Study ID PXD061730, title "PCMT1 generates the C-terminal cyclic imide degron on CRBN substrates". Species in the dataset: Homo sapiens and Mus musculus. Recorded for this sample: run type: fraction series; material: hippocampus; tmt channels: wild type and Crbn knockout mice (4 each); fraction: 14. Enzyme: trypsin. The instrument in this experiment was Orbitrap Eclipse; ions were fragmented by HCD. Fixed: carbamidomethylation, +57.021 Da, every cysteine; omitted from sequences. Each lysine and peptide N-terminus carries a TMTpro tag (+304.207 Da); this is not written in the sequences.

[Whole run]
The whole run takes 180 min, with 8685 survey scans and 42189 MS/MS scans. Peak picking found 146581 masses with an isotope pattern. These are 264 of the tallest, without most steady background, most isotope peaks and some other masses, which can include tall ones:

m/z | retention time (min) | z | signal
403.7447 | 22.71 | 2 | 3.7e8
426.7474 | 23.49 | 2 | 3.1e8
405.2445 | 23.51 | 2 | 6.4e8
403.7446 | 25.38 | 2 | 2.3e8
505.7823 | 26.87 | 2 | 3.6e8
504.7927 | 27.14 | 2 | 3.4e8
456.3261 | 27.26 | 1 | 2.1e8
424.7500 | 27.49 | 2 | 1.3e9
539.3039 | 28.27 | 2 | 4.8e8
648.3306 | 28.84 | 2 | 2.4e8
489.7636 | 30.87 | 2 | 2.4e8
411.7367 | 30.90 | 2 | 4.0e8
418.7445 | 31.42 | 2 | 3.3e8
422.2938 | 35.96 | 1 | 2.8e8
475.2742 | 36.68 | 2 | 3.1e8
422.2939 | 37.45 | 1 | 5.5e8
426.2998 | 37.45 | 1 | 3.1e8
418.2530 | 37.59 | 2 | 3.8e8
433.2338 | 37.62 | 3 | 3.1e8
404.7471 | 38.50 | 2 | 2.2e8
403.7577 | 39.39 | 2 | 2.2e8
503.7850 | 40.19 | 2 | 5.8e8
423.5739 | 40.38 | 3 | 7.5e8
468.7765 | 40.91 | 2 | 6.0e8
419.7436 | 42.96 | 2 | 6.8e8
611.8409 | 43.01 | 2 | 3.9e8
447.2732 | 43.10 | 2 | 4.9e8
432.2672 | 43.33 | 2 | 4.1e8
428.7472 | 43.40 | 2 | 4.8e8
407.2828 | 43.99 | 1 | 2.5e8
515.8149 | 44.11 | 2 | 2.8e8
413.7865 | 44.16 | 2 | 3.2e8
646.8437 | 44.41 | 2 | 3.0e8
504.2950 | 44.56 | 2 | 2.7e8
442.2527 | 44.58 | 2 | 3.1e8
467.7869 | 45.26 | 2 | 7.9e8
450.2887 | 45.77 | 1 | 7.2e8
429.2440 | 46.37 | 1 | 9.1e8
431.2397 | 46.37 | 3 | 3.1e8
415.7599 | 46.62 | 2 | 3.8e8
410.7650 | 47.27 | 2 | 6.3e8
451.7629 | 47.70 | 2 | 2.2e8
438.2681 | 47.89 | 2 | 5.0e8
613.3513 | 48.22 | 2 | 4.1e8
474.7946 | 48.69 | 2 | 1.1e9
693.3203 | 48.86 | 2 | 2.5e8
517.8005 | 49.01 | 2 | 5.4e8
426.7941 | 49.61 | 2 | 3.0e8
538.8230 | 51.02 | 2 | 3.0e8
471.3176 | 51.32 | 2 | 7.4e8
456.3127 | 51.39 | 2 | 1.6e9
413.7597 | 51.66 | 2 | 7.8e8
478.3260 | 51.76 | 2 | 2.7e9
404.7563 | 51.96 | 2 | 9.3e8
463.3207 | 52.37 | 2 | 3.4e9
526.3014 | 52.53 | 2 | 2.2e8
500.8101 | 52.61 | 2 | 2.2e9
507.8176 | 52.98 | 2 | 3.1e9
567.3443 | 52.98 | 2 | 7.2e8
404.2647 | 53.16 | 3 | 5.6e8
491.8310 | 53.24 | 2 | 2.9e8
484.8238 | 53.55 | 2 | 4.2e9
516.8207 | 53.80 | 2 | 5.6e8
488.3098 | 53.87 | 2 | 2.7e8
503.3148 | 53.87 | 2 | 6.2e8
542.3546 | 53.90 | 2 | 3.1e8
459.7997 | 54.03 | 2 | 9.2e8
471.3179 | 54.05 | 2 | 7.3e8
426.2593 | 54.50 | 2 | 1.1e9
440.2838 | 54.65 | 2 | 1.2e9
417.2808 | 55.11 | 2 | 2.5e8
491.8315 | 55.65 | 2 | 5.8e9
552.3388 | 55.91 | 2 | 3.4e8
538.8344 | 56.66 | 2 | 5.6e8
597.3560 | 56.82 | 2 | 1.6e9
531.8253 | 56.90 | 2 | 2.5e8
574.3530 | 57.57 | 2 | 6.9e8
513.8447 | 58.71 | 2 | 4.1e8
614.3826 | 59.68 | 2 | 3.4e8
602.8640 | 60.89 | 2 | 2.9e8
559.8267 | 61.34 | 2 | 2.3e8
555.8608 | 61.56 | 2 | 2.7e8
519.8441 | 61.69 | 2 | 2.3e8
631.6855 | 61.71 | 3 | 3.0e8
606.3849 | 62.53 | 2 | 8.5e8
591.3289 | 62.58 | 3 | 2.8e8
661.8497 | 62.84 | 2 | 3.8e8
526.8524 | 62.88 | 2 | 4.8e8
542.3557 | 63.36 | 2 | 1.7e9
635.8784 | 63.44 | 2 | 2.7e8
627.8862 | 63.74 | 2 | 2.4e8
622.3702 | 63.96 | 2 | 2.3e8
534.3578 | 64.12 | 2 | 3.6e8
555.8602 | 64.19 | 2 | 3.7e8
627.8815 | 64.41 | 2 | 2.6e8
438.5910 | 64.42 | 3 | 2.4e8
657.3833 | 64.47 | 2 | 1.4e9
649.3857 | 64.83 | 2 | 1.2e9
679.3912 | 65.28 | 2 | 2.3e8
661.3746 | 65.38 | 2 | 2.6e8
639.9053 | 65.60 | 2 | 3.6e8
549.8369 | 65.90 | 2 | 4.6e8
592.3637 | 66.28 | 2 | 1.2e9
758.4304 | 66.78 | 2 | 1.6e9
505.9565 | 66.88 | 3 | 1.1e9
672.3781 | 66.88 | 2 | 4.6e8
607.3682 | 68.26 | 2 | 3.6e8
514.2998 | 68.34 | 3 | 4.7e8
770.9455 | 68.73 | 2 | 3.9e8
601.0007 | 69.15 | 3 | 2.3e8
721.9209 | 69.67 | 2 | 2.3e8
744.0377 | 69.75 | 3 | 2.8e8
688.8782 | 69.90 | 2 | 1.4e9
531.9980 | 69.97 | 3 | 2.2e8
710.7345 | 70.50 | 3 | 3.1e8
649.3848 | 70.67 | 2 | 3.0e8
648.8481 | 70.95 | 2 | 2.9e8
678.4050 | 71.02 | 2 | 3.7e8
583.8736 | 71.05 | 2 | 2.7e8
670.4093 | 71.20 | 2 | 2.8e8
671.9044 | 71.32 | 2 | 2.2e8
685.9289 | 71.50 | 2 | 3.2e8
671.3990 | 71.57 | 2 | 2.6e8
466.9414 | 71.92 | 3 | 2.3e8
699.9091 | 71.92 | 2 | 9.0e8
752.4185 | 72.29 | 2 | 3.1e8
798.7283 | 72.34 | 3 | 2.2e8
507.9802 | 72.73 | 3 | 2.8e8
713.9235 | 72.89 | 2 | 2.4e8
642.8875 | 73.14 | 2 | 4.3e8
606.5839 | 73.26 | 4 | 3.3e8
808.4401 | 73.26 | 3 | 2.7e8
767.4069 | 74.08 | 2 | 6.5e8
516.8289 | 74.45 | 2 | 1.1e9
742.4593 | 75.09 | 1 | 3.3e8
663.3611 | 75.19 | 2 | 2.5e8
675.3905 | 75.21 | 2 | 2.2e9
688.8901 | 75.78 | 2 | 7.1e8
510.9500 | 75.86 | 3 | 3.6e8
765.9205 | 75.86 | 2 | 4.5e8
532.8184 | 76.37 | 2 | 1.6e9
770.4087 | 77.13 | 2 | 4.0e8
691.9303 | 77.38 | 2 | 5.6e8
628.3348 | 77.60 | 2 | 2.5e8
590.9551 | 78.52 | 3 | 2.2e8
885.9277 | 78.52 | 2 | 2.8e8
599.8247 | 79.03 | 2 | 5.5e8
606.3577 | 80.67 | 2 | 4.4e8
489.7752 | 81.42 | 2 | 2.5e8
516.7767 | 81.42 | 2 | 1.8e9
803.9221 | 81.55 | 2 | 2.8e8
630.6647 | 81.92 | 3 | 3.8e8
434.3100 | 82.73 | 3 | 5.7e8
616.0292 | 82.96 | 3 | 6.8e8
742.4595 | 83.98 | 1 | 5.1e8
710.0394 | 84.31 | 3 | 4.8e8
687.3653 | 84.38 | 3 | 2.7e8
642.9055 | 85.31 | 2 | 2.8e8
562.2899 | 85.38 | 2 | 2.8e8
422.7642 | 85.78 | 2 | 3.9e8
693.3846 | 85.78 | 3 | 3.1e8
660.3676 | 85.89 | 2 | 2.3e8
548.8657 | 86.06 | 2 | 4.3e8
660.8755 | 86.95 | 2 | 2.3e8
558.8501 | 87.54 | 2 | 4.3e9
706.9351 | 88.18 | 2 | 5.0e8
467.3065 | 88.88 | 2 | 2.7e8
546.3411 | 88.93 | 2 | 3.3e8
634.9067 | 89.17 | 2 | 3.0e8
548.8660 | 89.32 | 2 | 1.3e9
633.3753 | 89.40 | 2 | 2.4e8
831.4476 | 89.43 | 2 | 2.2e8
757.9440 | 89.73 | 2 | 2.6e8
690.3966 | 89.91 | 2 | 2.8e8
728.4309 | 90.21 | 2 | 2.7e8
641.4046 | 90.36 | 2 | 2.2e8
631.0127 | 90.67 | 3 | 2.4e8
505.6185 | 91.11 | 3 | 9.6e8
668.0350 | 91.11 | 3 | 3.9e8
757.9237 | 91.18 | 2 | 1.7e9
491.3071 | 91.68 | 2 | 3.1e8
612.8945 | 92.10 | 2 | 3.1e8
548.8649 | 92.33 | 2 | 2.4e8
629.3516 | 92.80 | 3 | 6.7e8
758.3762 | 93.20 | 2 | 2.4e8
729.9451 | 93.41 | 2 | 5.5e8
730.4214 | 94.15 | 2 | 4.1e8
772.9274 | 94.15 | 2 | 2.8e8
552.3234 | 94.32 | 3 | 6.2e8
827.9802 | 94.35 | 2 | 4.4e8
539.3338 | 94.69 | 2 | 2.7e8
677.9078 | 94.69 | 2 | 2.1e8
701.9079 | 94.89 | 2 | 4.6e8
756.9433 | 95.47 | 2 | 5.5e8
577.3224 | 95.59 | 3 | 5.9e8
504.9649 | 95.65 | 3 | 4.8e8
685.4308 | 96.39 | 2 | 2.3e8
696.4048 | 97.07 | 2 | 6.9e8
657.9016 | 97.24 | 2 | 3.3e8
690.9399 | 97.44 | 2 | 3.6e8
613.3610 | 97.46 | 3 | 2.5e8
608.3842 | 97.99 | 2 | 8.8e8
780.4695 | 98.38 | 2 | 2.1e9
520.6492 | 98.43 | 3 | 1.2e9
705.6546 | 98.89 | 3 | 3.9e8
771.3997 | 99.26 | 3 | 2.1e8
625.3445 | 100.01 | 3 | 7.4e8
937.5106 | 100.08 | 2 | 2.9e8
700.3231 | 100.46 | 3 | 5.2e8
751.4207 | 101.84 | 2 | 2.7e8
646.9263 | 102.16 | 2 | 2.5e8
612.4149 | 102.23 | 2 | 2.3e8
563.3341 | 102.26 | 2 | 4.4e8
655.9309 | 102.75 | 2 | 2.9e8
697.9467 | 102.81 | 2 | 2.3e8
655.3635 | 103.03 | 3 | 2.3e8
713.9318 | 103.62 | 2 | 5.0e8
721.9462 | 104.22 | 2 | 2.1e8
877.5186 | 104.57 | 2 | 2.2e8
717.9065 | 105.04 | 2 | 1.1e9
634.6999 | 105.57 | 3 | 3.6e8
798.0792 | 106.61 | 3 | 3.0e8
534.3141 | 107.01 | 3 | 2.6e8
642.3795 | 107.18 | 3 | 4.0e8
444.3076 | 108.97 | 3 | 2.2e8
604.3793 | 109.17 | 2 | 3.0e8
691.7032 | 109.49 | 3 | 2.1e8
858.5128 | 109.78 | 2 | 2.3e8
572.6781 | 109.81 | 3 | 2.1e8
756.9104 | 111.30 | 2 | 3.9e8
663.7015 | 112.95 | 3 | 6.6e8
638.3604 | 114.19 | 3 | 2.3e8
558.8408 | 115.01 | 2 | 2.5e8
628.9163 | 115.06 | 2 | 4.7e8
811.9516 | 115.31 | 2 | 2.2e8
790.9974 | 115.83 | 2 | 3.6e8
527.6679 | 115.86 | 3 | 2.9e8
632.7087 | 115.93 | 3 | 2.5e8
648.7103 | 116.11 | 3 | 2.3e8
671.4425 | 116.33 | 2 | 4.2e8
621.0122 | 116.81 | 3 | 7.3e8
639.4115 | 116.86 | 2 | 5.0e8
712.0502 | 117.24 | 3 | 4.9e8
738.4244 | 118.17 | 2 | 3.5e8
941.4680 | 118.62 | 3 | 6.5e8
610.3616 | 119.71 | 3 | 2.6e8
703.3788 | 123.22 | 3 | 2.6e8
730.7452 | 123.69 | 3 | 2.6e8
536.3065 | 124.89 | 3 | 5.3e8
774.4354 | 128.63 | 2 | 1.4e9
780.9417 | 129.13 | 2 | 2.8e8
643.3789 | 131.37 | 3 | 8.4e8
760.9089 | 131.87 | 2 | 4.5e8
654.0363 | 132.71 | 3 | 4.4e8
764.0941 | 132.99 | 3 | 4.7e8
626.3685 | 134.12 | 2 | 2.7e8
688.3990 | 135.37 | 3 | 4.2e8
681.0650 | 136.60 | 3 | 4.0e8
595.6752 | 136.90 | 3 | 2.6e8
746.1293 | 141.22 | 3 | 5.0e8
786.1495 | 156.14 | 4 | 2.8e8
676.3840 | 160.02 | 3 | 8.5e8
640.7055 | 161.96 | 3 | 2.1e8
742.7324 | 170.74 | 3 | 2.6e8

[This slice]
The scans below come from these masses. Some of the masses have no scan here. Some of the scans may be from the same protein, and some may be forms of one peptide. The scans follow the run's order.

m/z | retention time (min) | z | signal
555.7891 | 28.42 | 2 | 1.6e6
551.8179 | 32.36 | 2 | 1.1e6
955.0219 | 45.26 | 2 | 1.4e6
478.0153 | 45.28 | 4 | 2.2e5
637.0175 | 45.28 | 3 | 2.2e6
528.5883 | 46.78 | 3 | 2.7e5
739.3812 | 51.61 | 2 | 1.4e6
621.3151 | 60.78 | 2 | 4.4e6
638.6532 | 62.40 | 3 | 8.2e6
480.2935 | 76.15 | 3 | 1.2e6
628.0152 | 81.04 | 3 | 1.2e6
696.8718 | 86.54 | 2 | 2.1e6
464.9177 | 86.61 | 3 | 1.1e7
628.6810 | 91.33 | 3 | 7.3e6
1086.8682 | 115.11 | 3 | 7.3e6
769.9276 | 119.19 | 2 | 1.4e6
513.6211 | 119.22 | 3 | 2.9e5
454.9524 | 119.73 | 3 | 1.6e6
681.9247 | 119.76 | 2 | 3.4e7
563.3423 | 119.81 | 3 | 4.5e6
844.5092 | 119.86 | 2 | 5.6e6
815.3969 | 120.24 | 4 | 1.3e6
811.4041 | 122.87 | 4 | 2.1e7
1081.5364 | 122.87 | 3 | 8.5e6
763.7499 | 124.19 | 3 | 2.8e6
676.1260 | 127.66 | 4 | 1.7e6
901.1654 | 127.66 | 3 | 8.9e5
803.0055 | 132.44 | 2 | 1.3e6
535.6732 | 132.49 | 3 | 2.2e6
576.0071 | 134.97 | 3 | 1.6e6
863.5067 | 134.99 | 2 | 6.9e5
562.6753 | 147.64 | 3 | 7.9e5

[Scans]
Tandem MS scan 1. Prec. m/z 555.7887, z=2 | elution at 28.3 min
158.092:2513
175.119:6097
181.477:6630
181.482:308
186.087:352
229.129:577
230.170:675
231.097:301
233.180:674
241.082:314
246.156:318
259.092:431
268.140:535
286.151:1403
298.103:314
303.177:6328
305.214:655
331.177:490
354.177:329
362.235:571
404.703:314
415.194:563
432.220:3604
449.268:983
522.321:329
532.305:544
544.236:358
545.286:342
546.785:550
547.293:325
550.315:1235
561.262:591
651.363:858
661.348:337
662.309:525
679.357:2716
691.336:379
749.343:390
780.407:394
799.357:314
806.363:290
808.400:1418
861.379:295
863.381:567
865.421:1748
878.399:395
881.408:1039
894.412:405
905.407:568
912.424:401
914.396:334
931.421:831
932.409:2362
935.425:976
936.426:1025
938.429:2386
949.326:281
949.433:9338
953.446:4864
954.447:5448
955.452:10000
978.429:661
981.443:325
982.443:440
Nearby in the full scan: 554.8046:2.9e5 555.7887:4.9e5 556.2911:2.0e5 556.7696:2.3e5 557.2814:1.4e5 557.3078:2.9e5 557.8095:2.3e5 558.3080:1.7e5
Ion assignments:
158.092 y1-17
175.119 y1
229.129 y2-17
246.156 y2
286.151 y3-17
303.177 y3
305.214 intact tag
362.235 b1
415.194 y4-17
432.220 y4
449.268 b2
522.321 a3
532.305 b3-18
544.236 y5-17
546.785 p-18^2
550.315 b3
561.262 y5
651.363 a4
661.348 b4-18
662.309 y6
679.357 b4
749.343 y7
780.407 a5
808.400 b5
865.421 b6
Rank 1: GSTEEGAR
Posterior probability: 99%
Source protein: Anthrax toxin receptor 2 (Antxr2, Q6DFX2) (or a close relative)

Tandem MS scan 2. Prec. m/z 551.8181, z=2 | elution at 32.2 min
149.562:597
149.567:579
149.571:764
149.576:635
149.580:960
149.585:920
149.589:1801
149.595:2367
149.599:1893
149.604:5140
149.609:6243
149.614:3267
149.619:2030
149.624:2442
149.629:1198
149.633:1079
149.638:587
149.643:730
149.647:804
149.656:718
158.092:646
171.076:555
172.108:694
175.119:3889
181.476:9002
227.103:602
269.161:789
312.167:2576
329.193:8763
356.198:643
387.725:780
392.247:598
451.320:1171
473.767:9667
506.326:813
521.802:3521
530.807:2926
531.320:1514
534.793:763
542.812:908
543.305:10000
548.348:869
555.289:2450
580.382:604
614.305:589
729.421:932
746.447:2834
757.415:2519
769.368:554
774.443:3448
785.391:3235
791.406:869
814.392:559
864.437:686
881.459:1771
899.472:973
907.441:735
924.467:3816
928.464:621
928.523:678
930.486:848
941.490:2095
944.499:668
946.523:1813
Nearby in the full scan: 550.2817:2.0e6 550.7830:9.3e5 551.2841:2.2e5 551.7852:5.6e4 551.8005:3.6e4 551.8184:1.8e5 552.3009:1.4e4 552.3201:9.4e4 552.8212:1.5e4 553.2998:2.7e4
Ion assignments:
158.092 y1-17
175.119 y1
312.167 y3-17
329.193 y3
356.198 y6^2
387.725 b4^2
392.247 b1
531.320 b2-17
542.812 p-18^2
543.305 p-17^2
548.348 b2
555.289 y5
746.447 a4
757.415 b4-17
774.443 b4
928.523 b6
Rank 1: SRPEPGR
Posterior probability: 65%
Source protein: Serine/threonine-protein kinase MRCK alpha (Cdc42bpa, Q3UU96), if the peptide is right

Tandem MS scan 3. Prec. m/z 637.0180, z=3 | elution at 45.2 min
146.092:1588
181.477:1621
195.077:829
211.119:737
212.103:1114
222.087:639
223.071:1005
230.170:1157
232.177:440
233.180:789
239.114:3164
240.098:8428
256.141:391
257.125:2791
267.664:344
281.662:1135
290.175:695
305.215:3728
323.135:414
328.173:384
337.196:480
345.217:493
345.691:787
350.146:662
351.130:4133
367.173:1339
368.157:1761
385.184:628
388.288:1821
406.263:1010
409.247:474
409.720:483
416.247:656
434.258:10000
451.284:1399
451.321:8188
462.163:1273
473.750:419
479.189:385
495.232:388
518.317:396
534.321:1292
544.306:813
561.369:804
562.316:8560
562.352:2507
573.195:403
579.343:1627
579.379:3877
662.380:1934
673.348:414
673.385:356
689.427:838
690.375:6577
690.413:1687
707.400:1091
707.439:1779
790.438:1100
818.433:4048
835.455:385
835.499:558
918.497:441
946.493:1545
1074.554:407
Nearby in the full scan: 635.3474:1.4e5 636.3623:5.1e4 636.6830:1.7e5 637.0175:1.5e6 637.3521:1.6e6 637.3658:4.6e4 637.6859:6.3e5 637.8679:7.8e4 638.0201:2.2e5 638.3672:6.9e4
Ion assignments:
257.125 QQ internal
305.215 intact tag
385.184 QQQ internal
406.263 a1
434.258 b1
451.321 y1
534.321 a2
544.306 b2-18
561.369 y2-18
562.316 b2
562.352 y2-17
579.379 y2
662.380 a3
673.348 b3-17
689.427 y3-18
690.375 b3
690.413 y3-17
707.439 y3
790.438 a4
818.433 b4
835.499 y4
918.497 a5
946.493 b5
1074.554 b6
Rank 1: EQQQQQQQQK
Posterior probability: 99%
Source protein: ATP-binding cassette sub-family F member 1 (Abcf1, Q6P542)

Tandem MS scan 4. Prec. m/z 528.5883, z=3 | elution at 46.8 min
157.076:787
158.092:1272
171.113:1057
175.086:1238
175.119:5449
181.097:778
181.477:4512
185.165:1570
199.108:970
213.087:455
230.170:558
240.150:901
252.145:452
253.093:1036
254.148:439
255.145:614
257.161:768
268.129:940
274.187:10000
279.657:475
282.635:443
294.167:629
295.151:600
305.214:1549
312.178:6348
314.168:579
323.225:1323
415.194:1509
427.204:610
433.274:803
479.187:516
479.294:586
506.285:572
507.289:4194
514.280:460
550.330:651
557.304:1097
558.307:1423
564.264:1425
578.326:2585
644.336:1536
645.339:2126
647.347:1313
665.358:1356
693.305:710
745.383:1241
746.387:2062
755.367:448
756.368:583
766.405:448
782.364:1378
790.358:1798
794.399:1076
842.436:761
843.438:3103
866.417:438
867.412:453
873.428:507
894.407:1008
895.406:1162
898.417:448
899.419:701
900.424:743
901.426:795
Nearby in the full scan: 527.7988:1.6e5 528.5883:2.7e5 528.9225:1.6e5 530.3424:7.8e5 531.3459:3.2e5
Ion assignments:
158.092 y1-17
175.119 y1
282.635 y4^2
294.167 y2-18
295.151 y2-17
305.214 intact tag
312.178 y2
427.204 y3
479.187 PEHD internal
479.294 a1
507.289 b1
550.330 a2
564.264 y4
578.326 b2
647.347 b3-18
665.358 b3
693.305 y5
766.405 a4
790.358 y6
794.399 b4
Rank 1: W[Oxidation]ASEPEHDHR
Posterior probability: 90%
Source protein: Cytochrome c1, heme protein, mitochondrial (Cyc1, Q9D0M3)

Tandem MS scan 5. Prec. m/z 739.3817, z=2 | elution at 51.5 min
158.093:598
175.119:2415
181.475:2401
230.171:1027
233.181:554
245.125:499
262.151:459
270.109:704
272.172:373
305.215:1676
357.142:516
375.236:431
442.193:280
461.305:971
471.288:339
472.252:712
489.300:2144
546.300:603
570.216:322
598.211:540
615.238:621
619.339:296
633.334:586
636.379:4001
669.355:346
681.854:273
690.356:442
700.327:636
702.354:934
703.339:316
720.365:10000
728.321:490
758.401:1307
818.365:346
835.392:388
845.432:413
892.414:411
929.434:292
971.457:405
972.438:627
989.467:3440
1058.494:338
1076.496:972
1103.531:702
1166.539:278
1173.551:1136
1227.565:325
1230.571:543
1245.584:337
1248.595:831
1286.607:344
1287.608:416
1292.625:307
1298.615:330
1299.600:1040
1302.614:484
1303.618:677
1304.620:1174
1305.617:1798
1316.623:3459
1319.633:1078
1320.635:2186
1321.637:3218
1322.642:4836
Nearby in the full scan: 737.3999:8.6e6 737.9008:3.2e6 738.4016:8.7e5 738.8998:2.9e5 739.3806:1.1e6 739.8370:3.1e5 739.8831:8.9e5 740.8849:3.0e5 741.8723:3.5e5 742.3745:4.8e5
Ion assignments: none made
Rank 1: none found

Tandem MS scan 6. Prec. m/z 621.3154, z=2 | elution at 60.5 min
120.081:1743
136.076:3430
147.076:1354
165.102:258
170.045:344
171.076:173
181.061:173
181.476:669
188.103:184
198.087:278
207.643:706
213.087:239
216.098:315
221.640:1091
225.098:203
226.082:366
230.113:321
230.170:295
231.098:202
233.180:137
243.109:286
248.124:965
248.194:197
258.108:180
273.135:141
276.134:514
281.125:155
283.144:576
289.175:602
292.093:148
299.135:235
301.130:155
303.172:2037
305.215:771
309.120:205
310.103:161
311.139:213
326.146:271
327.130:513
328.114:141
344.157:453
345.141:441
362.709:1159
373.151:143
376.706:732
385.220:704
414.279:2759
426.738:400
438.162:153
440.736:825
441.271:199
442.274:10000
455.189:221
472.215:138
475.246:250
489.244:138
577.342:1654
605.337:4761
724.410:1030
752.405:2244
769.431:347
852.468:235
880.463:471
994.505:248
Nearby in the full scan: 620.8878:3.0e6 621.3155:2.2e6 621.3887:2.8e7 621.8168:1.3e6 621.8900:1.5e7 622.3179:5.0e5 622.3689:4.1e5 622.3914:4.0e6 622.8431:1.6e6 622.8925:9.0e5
Ion assignments:
120.081 imm F
136.076 imm Y
147.076 y1
188.103 NT-28 internal
198.087 NT-18 internal
216.098 NT internal
230.113 y2-18
231.098 y2-17
243.109 QN internal
248.124 y2
276.134 FQ internal
283.144 YF-28 internal
305.215 intact tag
311.139 YF internal
344.157 y3-18
345.141 y3-17
414.279 a1
440.736 b4^2
442.274 b1
472.215 y4-18
489.244 b5-17^2
577.342 a2
605.337 b2
724.410 a3
752.405 b3
852.468 a4
880.463 b4
994.505 b5
Rank 1: HYFQNTQ
Posterior probability: 98%
Source protein: ADP-ribosylation factor 1 (Arf1, P84078) (or a close relative)

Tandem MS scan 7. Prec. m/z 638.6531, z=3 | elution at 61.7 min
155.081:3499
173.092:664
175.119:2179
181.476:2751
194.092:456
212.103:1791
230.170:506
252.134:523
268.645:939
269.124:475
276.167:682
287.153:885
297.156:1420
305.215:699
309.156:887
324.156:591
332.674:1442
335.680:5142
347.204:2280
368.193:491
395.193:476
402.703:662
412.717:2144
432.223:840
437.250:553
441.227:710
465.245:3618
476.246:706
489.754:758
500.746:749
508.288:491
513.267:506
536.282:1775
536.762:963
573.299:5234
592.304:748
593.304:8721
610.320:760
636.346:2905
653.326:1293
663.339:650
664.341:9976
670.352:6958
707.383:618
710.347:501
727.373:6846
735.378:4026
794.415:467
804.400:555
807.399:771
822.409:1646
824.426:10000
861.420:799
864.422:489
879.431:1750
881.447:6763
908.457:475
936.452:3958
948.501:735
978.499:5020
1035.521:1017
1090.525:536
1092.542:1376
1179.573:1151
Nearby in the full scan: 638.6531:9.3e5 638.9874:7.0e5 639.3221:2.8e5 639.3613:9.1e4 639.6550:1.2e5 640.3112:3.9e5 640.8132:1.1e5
Ion assignments:
155.081 GP internal
173.092 AT internal
175.119 y1
212.103 GGP internal
252.134 PGP internal
269.124 GGPG internal
276.167 y2
287.153 y5^2
305.215 intact tag
309.156 GPGP internal
324.156 PPE internal
335.680 y6^2
347.204 y3
395.193 PPEA internal
412.717 y8^2
432.223 y9-18^2
437.250 a1
441.227 y9^2
465.245 b1
476.246 y4
489.754 y10^2
508.288 a2
536.282 b2
573.299 y5
593.304 b3
636.346 a4
653.326 y6-17
664.341 b4
670.352 y6
707.383 a5
710.347 y7-17
727.373 y7
735.378 b5
794.415 a6
804.400 b6-18
807.399 y8-17
822.409 b6
824.426 y8
861.420 b7-18
864.422 y9-17
879.431 b7
881.447 y9
908.457 a8
936.452 b8
978.499 y10
1035.521 y11
1090.525 b10
1092.542 y12
1179.573 y13
Rank 1: CAGAASGGPGPGPPEATR
Posterior probability: 99%
Source protein: RalBP1-associated Eps domain-containing protein 2 (Reps2, Q80XA6)

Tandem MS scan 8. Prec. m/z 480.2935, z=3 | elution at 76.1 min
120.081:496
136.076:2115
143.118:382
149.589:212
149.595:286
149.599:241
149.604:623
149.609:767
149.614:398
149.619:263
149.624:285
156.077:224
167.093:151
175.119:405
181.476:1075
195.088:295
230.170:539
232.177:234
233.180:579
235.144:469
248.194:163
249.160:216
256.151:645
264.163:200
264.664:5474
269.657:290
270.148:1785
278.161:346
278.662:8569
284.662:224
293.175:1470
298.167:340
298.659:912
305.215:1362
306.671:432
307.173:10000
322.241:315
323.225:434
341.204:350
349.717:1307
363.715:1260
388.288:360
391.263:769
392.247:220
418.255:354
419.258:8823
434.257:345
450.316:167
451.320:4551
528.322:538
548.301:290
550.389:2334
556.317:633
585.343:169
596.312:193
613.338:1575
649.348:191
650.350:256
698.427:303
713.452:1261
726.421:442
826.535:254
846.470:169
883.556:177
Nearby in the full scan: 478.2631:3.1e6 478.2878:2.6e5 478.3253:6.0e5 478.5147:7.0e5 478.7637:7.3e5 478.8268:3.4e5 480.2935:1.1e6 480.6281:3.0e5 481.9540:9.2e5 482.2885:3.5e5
Ion assignments:
136.076 imm Y
167.093 HG-28 internal
195.088 HG internal
269.657 b2-18^2
270.148 b2-17^2
278.662 b2^2
298.167 b3-18^2
298.659 b3-17^2
305.215 intact tag
307.173 b3^2
363.715 b4^2
391.263 a1
419.258 b1
451.320 y1
528.322 a2
550.389 y2
556.317 b2
585.343 a3
596.312 b3-17
613.338 b3
698.427 a4
713.452 y3
726.421 b4
826.535 y4
883.556 y5
Rank 1: NHGLYVK
Posterior probability: 99%
Source protein: Neutral alpha-glucosidase AB (Ganab, Q8BHN3)

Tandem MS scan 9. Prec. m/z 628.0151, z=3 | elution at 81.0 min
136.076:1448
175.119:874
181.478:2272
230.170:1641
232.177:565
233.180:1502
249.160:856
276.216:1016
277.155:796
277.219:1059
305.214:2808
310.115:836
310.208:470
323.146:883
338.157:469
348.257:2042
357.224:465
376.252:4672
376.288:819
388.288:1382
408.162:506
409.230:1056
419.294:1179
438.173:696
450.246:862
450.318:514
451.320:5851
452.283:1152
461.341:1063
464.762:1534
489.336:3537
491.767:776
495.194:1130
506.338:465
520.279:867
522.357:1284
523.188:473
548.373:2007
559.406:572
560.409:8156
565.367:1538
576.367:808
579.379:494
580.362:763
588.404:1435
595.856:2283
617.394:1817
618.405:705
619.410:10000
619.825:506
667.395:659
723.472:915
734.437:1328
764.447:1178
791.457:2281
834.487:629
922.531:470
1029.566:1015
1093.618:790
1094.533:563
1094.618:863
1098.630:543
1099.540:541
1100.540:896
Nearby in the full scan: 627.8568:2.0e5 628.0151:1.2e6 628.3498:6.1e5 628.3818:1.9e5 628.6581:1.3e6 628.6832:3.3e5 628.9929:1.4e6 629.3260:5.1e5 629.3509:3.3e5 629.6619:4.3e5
Ion assignments:
305.214 intact tag
409.230 b4^2
451.320 y1
452.283 b1
548.373 y2
565.367 b2
Rank 1: FIHDQTSSNPK
Posterior probability: 65%
Source protein: Tricarboxylate transport protein, mitochondrial (Slc25a1, Q8JZU2), if the peptide is right

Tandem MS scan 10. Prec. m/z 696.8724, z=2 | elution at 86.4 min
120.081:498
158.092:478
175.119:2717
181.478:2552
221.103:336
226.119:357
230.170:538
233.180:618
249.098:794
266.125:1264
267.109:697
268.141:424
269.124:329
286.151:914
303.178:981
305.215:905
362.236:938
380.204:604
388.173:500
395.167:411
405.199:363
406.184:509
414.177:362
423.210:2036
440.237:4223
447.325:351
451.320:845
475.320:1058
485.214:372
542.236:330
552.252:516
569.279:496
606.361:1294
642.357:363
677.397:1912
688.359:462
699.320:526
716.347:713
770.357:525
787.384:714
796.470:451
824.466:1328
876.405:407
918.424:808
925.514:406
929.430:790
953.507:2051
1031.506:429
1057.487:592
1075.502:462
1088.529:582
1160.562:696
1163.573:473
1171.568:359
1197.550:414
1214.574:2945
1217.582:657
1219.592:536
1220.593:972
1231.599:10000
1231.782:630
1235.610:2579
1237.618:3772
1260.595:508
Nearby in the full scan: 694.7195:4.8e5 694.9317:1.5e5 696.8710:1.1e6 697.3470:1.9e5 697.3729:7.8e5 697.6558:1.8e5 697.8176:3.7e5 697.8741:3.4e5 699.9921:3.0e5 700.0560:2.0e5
Ion assignments:
120.081 imm F
158.092 y1-17
175.119 y1
286.151 y2-17
303.178 y2
305.215 intact tag
362.236 b1
395.167 EHQ internal
414.177 FEH internal
423.210 y3-17
440.237 y3
447.325 a2
475.320 b2
485.214 AFEH internal
542.236 FEHQ internal
552.252 y4-17
569.279 y4
606.361 b3
677.397 b4
688.359 p-17^2
699.320 y5-17
716.347 y5
770.357 y6-17
787.384 y6
796.470 a5
824.466 b5
918.424 y7
925.514 a6
953.507 b6
1031.506 y8
Rank 1: GLMAFEHQR
Posterior probability: 99%
Source protein: Neutral alpha-glucosidase AB (Ganab, Q8BHN3)

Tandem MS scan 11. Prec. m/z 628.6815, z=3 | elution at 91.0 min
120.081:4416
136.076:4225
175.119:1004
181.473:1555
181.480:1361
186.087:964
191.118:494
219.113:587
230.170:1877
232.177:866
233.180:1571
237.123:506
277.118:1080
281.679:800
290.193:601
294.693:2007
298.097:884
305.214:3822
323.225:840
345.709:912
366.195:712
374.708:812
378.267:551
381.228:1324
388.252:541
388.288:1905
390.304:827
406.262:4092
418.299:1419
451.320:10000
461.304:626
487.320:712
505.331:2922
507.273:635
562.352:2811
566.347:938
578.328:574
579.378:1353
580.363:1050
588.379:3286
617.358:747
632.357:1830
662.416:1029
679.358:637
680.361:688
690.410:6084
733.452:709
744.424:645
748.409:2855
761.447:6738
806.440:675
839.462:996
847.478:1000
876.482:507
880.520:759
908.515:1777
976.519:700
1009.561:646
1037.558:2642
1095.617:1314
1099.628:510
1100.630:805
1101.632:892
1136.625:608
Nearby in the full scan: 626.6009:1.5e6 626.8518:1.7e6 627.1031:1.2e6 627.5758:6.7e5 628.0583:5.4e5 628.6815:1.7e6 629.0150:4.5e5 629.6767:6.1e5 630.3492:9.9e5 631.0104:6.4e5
Ion assignments:
120.081 imm F
186.087 GQ internal
191.118 AF-28 internal
219.113 AF internal
277.118 FE internal
294.693 y2^2
298.097 CH internal
305.214 intact tag
366.195 y3-17^2
374.708 y3^2
378.267 a1
406.262 b1
451.320 y1
487.320 b2-18
505.331 b2
562.352 b3
588.379 y2
662.416 a4
690.410 b4
733.452 a5
744.424 b5-17
748.409 y3
761.447 b5
847.478 y4
880.520 a6
908.515 b6
976.519 y5
1009.561 a7
1037.558 b7
1136.625 b8
Rank 1: TVGQAFEVCHK
Posterior probability: 99%
Source protein: Carboxyl-terminal PDZ ligand of neuronal nitric oxide synthase protein (Nos1ap, Q9D3A8)

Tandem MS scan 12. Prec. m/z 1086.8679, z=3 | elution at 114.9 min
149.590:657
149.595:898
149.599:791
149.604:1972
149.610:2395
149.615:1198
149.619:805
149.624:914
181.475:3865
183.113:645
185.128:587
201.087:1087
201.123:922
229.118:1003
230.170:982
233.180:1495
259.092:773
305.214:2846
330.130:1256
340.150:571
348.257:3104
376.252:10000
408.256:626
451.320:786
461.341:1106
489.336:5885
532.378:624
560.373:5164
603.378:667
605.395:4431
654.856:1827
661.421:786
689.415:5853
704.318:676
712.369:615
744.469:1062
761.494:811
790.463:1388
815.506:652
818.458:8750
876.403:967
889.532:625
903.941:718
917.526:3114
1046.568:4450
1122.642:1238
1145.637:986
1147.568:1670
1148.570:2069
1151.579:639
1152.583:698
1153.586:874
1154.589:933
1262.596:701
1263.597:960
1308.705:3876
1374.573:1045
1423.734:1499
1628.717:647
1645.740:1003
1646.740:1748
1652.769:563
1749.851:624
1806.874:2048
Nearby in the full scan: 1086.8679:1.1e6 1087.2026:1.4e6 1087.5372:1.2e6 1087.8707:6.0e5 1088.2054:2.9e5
Ion assignments:
185.128 LA internal
201.087 AE internal
201.123 EV-28 internal
229.118 EV internal
259.092 EE internal
305.214 intact tag
330.130 AEE internal
348.257 a1
376.252 b1
451.320 y1
461.341 a2
489.336 b2
532.378 a3
560.373 b3
605.395 y3
661.421 a4
689.415 b4
744.469 y4-17
761.494 y4
790.463 a5
818.458 b5
889.532 a6
917.526 b6
1046.568 b7
1122.642 y7-64
1145.637 b8
1308.705 y9-64
1423.734 y10-64
1749.851 y13-64
1806.874 y14-64
Rank 1: ALAEEVEVQDGPNDDGEM[Oxidation]FMRPGK
Posterior probability: 55%
Other possibilities: ALAEEVEVQDGPNDDGEMFM[Oxidation]RPGK (confidence 35%)
Source protein: Cytochrome c1, heme protein, mitochondrial (Cyc1, Q9D0M3)

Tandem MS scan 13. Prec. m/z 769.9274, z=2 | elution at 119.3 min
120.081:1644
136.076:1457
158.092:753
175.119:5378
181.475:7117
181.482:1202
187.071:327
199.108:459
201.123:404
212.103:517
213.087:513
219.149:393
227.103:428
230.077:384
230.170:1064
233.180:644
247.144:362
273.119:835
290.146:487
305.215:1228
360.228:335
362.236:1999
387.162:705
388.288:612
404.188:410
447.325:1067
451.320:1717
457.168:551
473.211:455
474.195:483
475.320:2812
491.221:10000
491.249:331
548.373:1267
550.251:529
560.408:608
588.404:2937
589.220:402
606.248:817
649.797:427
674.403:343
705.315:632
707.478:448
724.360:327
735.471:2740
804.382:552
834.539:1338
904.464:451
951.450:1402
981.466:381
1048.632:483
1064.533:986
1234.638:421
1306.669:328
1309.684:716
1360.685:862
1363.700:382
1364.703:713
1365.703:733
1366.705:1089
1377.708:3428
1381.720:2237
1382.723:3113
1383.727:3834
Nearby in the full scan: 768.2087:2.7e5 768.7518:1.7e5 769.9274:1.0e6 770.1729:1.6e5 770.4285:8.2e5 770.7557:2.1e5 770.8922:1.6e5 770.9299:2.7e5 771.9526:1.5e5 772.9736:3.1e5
Ion assignments:
120.081 imm F
158.092 y1-17
175.119 y1
219.149 FV-28 internal
230.077 ND internal
247.144 FV internal
273.119 y2-17
290.146 y2
305.215 intact tag
360.228 IFV internal
362.236 b1
387.162 y3-17
404.188 y3
447.325 a2
473.211 y4-18
474.195 y4-17
475.320 b2
491.221 y4
560.408 a3
588.404 b3
589.220 y5-17
606.248 y5
705.315 y6
707.478 a4
735.471 b4
804.382 y7
834.539 b5
951.450 y8
1048.632 b7
1064.533 y9
Rank 1: GLIFVVDSNDR
Posterior probability: 99%
Source protein: ADP-ribosylation factor 1 (Arf1, P84078) (or a close relative)

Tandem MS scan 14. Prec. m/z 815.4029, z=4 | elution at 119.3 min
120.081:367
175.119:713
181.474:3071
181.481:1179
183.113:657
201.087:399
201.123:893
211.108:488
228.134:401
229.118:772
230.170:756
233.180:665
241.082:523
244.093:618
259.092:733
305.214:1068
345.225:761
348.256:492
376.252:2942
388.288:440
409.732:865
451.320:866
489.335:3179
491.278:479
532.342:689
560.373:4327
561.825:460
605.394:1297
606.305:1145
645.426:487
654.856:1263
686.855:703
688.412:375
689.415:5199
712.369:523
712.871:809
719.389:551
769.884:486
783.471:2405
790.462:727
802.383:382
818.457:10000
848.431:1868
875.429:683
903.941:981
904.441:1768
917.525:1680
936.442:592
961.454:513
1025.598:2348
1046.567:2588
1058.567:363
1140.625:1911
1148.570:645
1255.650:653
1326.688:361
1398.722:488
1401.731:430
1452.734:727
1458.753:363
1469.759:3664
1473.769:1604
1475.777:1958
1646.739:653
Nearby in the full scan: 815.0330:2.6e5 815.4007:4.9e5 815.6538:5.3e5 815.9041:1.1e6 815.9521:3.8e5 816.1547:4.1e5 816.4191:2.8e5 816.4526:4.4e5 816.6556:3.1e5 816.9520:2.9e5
Ion assignments:
120.081 imm F
201.087 AE internal
201.123 EV-28 internal
211.108 EV-18 internal
228.134 VQ internal
229.118 EV internal
241.082 EE-18 internal
244.093 QD internal
259.092 EE internal
305.214 intact tag
348.256 a1
376.252 b1
451.320 y1
489.335 b2
560.373 b3
605.394 y3
654.856 y9-64^2
686.855 y9^2
689.415 b4
790.462 a5
818.457 b5
917.525 b6
1046.567 b7
Rank 1: ALAEEVEVQDGPNDDGEMFM[Oxidation]RPGK
Posterior probability: 50%
Other possibilities: ALAEEVEVQDGPNDDGEM[Oxidation]FMRPGK (confidence 40%)
Source protein: Cytochrome c1, heme protein, mitochondrial (Cyc1, Q9D0M3)

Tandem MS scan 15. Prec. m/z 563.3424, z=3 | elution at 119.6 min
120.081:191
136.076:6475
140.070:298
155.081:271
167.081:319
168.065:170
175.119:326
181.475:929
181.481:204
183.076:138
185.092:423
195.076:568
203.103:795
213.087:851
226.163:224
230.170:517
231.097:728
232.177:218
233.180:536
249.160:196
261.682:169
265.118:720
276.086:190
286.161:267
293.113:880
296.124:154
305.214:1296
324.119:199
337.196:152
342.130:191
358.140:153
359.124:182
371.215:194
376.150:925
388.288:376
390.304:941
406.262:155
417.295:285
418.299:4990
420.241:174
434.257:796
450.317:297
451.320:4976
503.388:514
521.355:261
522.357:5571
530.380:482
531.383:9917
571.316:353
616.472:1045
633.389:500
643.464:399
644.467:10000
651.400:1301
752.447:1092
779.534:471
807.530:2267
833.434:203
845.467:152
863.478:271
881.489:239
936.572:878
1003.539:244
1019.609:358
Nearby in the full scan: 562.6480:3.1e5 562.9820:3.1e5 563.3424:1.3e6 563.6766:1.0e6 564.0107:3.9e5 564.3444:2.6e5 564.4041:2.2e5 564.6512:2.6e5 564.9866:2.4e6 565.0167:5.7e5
Ion assignments:
136.076 imm Y
203.103 ET-28 internal
213.087 ET-18 internal
226.163 y1^2
231.097 ET internal
261.682 y2^2
265.118 YE-28 internal
293.113 YE internal
305.214 intact tag
390.304 a1
418.299 b1
451.320 y1
503.388 a2
522.357 y2
531.383 b2
616.472 a3
633.389 y3-18
644.467 b3
651.400 y3
752.447 y4
779.534 a4
807.530 b4
863.478 y5-18
881.489 y5
936.572 b5
1019.609 b6-18
Rank 1: LLIYETEAK
Posterior probability: 99%
Source protein: RNA-binding protein 25 (Rbm25, B2RY56)

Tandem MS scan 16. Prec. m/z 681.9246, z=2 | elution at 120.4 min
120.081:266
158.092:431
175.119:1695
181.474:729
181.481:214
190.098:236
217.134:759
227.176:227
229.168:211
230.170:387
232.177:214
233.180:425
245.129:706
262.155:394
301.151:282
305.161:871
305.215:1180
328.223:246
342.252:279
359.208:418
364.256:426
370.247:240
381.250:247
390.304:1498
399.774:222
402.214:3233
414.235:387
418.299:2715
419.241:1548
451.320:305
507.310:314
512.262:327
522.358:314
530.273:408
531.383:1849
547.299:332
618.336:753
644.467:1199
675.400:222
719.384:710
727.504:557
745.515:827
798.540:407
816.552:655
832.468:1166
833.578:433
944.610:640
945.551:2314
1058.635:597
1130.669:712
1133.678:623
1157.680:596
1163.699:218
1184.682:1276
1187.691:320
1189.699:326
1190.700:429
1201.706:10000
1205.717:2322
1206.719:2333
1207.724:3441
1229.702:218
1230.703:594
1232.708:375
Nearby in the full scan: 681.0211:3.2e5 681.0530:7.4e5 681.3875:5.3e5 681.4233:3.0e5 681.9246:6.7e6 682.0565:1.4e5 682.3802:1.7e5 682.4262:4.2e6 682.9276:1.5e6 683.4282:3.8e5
Ion assignments:
120.081 imm F
158.092 y1-17
175.119 y1
217.134 PF-28 internal
227.176 IL internal
245.129 PF internal
301.151 TAQ internal
305.161 y2-17
305.215 intact tag
328.223 ILT internal
390.304 a1
402.214 y3-17
414.235 LTAQ internal
418.299 b1
419.241 y3
530.273 y4-17
531.383 b2
547.299 y4
618.336 y5
644.467 b3
719.384 y6
727.504 b4-18
745.515 b4
798.540 b5-18
816.552 b5
832.468 y7
944.610 b6
945.551 y8
Rank 1: IILTAQPFR
Posterior probability: 99%
Source protein: Neutral alpha-glucosidase AB (Ganab, Q8BHN3)

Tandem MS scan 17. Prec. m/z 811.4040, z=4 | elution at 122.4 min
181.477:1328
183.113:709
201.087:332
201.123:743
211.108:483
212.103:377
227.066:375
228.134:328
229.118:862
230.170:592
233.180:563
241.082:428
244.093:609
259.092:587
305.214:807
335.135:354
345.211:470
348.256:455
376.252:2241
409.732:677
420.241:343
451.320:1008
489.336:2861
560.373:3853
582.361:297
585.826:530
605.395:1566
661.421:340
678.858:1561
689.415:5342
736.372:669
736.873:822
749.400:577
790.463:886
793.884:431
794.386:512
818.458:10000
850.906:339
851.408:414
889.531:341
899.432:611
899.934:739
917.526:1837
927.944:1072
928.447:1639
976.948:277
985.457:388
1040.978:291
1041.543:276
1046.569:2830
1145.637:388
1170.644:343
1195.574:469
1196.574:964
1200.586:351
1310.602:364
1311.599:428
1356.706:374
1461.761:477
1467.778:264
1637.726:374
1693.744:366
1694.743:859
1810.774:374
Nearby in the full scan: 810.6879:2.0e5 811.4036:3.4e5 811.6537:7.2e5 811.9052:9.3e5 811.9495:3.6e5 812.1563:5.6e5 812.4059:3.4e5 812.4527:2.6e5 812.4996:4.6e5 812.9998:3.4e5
Ion assignments:
201.087 AE internal
201.123 EV-28 internal
211.108 EV-18 internal
212.103 PN internal
228.134 VQ internal
229.118 EV internal
241.082 EE-18 internal
244.093 QD internal
259.092 EE internal
305.214 intact tag
348.256 a1
376.252 b1
451.320 y1
489.336 b2
560.373 b3
585.826 y7^2
605.395 y3
661.421 a4
678.858 y9^2
689.415 b4
736.372 y10^2
736.873 y10^2 isotope
790.463 a5
793.884 y11^2
794.386 y11^2 isotope
818.458 b5
850.906 y12^2
851.408 y12^2 isotope
889.531 a6
899.432 y13^2
899.934 y13^2 isotope
917.526 b6
927.944 y14^2
928.447 y14^2 isotope
976.948 y15-17^2
985.457 y15^2
1040.978 y16-17^2
1046.569 b7
1145.637 b8
1170.644 y7
1310.602 b21-18^2
1356.706 y9
Rank 1: ALAEEVEVQDGPNDDGEMFMRPGK
Posterior probability: 99%
Source protein: Cytochrome c1, heme protein, mitochondrial (Cyc1, Q9D0M3)

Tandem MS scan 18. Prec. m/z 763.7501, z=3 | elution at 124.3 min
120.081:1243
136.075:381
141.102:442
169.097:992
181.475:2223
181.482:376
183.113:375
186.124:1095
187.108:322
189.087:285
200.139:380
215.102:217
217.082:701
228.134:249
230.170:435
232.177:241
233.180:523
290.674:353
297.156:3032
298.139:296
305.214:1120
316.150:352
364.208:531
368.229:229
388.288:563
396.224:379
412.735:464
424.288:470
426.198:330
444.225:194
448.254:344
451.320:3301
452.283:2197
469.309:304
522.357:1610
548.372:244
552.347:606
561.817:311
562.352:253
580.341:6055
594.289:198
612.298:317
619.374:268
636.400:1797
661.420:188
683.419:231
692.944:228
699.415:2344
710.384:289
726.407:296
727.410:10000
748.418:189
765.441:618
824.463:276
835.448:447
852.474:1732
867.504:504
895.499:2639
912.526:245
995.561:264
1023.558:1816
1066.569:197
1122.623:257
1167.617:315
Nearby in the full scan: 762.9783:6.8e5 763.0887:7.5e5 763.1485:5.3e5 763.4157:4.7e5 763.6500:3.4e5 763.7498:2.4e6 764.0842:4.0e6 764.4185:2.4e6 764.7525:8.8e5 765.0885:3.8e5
Ion assignments:
120.081 imm F
141.102 PA-28 internal
169.097 PA internal
187.108 VS internal
189.087 TD-28 internal
200.139 QV-28 internal
215.102 DV internal
217.082 TD internal
228.134 QV internal
297.156 PAQ internal
298.139 VTD-18 internal
305.214 intact tag
316.150 VTD internal
396.224 PAQV internal
424.288 a1
444.225 QFPA internal
451.320 y1
452.283 b1
522.357 y2
552.347 a2
580.341 b2
612.298 PAQVTD internal
619.374 y3-17
636.400 y3
699.415 a3
710.384 b3-17
727.410 b3
748.418 y4-17
765.441 y4
824.463 b4
835.448 y5-17
852.474 y5
867.504 a5
895.499 b5
995.561 a6
1023.558 b6
1066.569 y7
1122.623 b7
1167.617 y8
Rank 1: FQFPAQVTDVSENAK
Posterior probability: 99%
Source protein: Serine/threonine-protein kinase MRCK alpha (Cdc42bpa, Q3UU96)

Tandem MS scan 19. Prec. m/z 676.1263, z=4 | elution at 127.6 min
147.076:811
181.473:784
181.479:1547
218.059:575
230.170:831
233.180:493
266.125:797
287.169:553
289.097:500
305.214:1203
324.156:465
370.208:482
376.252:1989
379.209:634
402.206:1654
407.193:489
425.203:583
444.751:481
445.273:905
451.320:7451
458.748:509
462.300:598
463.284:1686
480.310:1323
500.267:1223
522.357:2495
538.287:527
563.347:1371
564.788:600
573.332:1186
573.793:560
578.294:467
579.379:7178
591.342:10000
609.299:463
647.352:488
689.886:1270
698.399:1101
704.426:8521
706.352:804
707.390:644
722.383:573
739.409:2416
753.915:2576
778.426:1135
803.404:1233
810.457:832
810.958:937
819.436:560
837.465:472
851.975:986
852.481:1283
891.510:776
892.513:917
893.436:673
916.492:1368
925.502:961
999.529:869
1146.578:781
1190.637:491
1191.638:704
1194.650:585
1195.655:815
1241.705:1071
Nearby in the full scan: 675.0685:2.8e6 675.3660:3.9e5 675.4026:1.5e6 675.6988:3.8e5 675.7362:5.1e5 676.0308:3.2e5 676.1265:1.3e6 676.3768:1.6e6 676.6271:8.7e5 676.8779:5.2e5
Ion assignments:
218.059 CG internal
266.125 HQ internal
289.097 CGA internal
305.214 intact tag
324.156 PPE internal
370.208 y4^2
376.252 b1
379.209 LHQ internal
425.203 PPET internal
445.273 b2-18
451.320 y1
463.284 b2
522.357 y2
538.287 PPETL internal
563.347 a3
573.332 b3-18
578.294 PETLH internal
579.379 y3
591.342 b3
689.886 b10^2
704.426 b4
706.352 PETLHQ internal
722.383 y4-17
739.409 y4
753.915 b11^2
778.426 y11-18^2
810.457 b12^2
810.958 b12^2 isotope
851.975 b13-18^2
852.481 b13-18^2 isotope
916.492 b14-18^2
925.502 b14^2
999.529 y15^2
1241.705 b9
Rank 1: ASQLPPETLHQITELCGAK
Posterior probability: 99%
Source protein: RalBP1-associated Eps domain-containing protein 2 (Reps2, Q80XA6)

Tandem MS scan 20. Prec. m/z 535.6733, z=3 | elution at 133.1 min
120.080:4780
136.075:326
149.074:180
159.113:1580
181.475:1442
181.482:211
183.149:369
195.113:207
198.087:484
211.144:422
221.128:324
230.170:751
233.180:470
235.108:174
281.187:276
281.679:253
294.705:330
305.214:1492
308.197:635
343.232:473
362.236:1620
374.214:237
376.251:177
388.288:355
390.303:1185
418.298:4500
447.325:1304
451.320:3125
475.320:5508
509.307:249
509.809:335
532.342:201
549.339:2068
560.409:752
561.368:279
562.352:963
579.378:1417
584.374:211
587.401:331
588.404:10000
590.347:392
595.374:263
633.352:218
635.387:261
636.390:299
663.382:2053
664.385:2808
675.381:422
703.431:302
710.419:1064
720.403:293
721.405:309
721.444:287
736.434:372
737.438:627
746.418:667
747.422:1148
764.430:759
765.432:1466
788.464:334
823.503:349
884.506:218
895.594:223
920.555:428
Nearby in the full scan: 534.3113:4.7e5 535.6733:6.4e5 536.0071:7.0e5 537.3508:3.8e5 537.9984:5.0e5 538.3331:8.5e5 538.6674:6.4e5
Ion assignments:
183.149 LP-28 internal
195.113 PP internal
211.144 LP internal
281.679 y2-17^2
305.214 intact tag
308.197 LPP internal
362.236 b1
447.325 a2
451.320 y1
475.320 b2
509.307 y6^2
560.409 a3
561.368 y2-18
562.352 y2-17
579.378 y2
588.404 b3
710.419 y3
823.503 y4
895.594 b6
920.555 y5
Rank 1: GILPPLMQK
Posterior probability: 99%
Source protein: Mitochondrial nicotinamide adenine dinucleotide transporter SLC25A51 (Slc25a51, Q5HZI9) (or a close relative)

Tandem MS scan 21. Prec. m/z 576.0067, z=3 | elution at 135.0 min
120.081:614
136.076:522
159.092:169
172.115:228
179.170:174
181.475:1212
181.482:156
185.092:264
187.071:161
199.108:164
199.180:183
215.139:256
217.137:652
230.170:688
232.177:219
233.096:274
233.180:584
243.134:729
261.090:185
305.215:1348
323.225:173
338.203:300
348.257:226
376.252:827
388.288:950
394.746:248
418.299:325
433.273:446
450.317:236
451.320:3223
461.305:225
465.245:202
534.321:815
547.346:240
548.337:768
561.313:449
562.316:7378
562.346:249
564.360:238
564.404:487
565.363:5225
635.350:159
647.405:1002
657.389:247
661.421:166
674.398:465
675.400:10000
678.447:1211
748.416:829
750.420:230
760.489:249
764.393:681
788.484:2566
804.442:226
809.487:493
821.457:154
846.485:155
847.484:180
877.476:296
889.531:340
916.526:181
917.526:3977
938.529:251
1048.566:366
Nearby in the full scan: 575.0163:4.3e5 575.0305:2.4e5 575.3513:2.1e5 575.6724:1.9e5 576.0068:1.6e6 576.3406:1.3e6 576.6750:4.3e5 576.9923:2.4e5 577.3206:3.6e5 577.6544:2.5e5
Ion assignments:
187.071 GE internal
215.139 EI-28 internal
233.096 EM-28 internal
243.134 EI internal
261.090 EM internal
305.215 intact tag
348.257 a1
376.252 b1
433.273 b2
451.320 y1
534.321 a3
548.337 y2-17
562.316 b3
565.363 y2
647.405 a4
657.389 b4-18
661.421 y3-17
675.400 b4
678.447 y3
760.489 a5
788.484 b5
809.487 y4
889.531 a6
917.526 b6
938.529 y5
1048.566 b7
Rank 1: AGEIIEMINK
Posterior probability: 99%
Source protein: Nucleoside diphosphate kinase homolog 7 (Nme7, Q9QXL8)

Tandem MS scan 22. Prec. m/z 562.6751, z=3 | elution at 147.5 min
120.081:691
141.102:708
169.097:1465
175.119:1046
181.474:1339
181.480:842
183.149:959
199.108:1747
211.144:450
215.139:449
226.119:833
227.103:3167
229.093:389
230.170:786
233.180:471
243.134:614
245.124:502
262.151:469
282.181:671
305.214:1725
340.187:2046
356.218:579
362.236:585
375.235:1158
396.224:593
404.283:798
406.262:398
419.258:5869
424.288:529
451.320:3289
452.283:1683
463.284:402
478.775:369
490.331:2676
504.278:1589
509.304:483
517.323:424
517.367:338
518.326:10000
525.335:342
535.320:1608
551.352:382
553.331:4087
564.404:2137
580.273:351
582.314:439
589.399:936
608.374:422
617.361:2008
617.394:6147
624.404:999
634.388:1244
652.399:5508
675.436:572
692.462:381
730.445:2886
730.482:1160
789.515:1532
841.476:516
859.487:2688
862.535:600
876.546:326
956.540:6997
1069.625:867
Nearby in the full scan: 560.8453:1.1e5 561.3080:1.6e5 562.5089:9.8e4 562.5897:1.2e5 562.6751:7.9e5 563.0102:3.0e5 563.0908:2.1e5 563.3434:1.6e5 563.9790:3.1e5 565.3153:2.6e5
Ion assignments:
175.119 y1
183.149 LP-28 internal
199.108 PE-28 internal
211.144 LP internal
215.139 EL-28 internal
227.103 PE internal
243.134 EL internal
245.124 y2-17
262.151 y2
305.214 intact tag
340.187 LPE internal
356.218 ELI internal
375.235 y3
419.258 b1
478.775 y8^2
490.331 a2
504.278 y4
518.326 b2
535.320 y9^2
582.314 PELIE internal
589.399 a3
617.361 y5
617.394 b3
634.388 y11^2
730.445 y6
730.482 b4
841.476 y7-18
859.487 y7
956.540 y8
1069.625 y9
Rank 1: NVVLPELIELSR
Posterior probability: 99%
Source protein: Serine/threonine-protein phosphatase 4 regulatory subunit 4 (Ppp4r4, Q8C0Y0)

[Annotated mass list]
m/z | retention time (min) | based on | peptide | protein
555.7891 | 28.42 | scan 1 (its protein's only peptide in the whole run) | GSTEEGAR | Antxr2 (or a close relative) (rests on one peptide)
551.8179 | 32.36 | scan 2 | SRPEPGR (uncertain) | Cdc42bpa, if the peptide is right
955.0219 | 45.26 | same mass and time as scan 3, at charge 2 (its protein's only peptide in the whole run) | EQQQQQQQQK | Abcf1 (rests on one peptide)
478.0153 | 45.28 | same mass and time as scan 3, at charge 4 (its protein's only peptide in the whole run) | EQQQQQQQQK | Abcf1 (rests on one peptide)
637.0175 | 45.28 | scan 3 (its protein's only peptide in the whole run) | EQQQQQQQQK | Abcf1 (rests on one peptide)
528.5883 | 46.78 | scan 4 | W[Oxidation]ASEPEHDHR | Cyc1
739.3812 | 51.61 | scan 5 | unknown | -
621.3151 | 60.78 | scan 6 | HYFQNTQ | Arf1 (or a close relative)
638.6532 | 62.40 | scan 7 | CAGAASGGPGPGPPEATR | Reps2
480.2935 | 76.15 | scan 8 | NHGLYVK | Ganab
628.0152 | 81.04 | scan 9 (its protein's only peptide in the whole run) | FIHDQTSSNPK (uncertain) | Slc25a1, if the peptide is right (rests on one peptide)
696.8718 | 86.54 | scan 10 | GLMAFEHQR | Ganab
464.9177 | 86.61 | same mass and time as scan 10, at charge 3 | GLMAFEHQR | Ganab
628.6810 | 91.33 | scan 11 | TVGQAFEVCHK | Nos1ap
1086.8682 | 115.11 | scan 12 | ALAEEVEVQDGPNDDGEM[Oxidation]FMRPGK (site uncertain) | Cyc1
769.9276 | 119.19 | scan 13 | GLIFVVDSNDR | Arf1 (or a close relative)
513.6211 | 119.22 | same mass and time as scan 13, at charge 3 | GLIFVVDSNDR | Arf1 (or a close relative)
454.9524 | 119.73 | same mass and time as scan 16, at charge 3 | IILTAQPFR | Ganab
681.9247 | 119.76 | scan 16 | IILTAQPFR | Ganab
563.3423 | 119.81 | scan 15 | LLIYETEAK | Rbm25
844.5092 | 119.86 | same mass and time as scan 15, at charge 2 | LLIYETEAK | Rbm25
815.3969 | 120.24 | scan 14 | ALAEEVEVQDGPNDDGEMFM[Oxidation]RPGK (site uncertain) | Cyc1
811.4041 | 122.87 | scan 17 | ALAEEVEVQDGPNDDGEMFMRPGK | Cyc1
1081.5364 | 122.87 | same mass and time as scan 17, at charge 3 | ALAEEVEVQDGPNDDGEMFMRPGK | Cyc1
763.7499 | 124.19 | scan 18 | FQFPAQVTDVSENAK | Cdc42bpa
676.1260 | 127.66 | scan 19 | ASQLPPETLHQITELCGAK | Reps2
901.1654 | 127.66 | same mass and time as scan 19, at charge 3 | ASQLPPETLHQITELCGAK | Reps2
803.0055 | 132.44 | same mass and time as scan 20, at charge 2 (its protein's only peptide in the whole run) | GILPPLMQK | Slc25a51 (or a close relative) (rests on one peptide)
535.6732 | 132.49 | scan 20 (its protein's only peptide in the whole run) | GILPPLMQK | Slc25a51 (or a close relative) (rests on one peptide)
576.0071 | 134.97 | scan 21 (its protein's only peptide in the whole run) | AGEIIEMINK | Nme7 (rests on one peptide)
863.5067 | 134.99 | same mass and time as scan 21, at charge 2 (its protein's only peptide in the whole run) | AGEIIEMINK | Nme7 (rests on one peptide)
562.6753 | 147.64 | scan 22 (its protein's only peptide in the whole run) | NVVLPELIELSR | Ppp4r4 (rests on one peptide)

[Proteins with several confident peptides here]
- Scans 4, 12, 14 and 17: 2 peptides of Cytochrome c1, heme protein, mitochondrial (Cyc1, Q9D0M3). These scans cover residues 147-170 and 276-285 of its 325 residues.
- Scans 6 and 13: 2 peptides of ADP-ribosylation factor 1 (Arf1, P84078). These scans cover residues 80-97 of its 181 residues. Each could also come from a close relative.
- Scans 7 and 19: 2 peptides of RalBP1-associated Eps domain-containing protein 2 (Reps2, Q80XA6). These scans cover residues 32-49 and 68-86 of its 647 residues.
- Scans 8, 10 and 16: 3 peptides of Neutral alpha-glucosidase AB (Ganab, Q8BHN3). These scans cover residues 149-157, 174-182 and 485-491 of its 944 residues.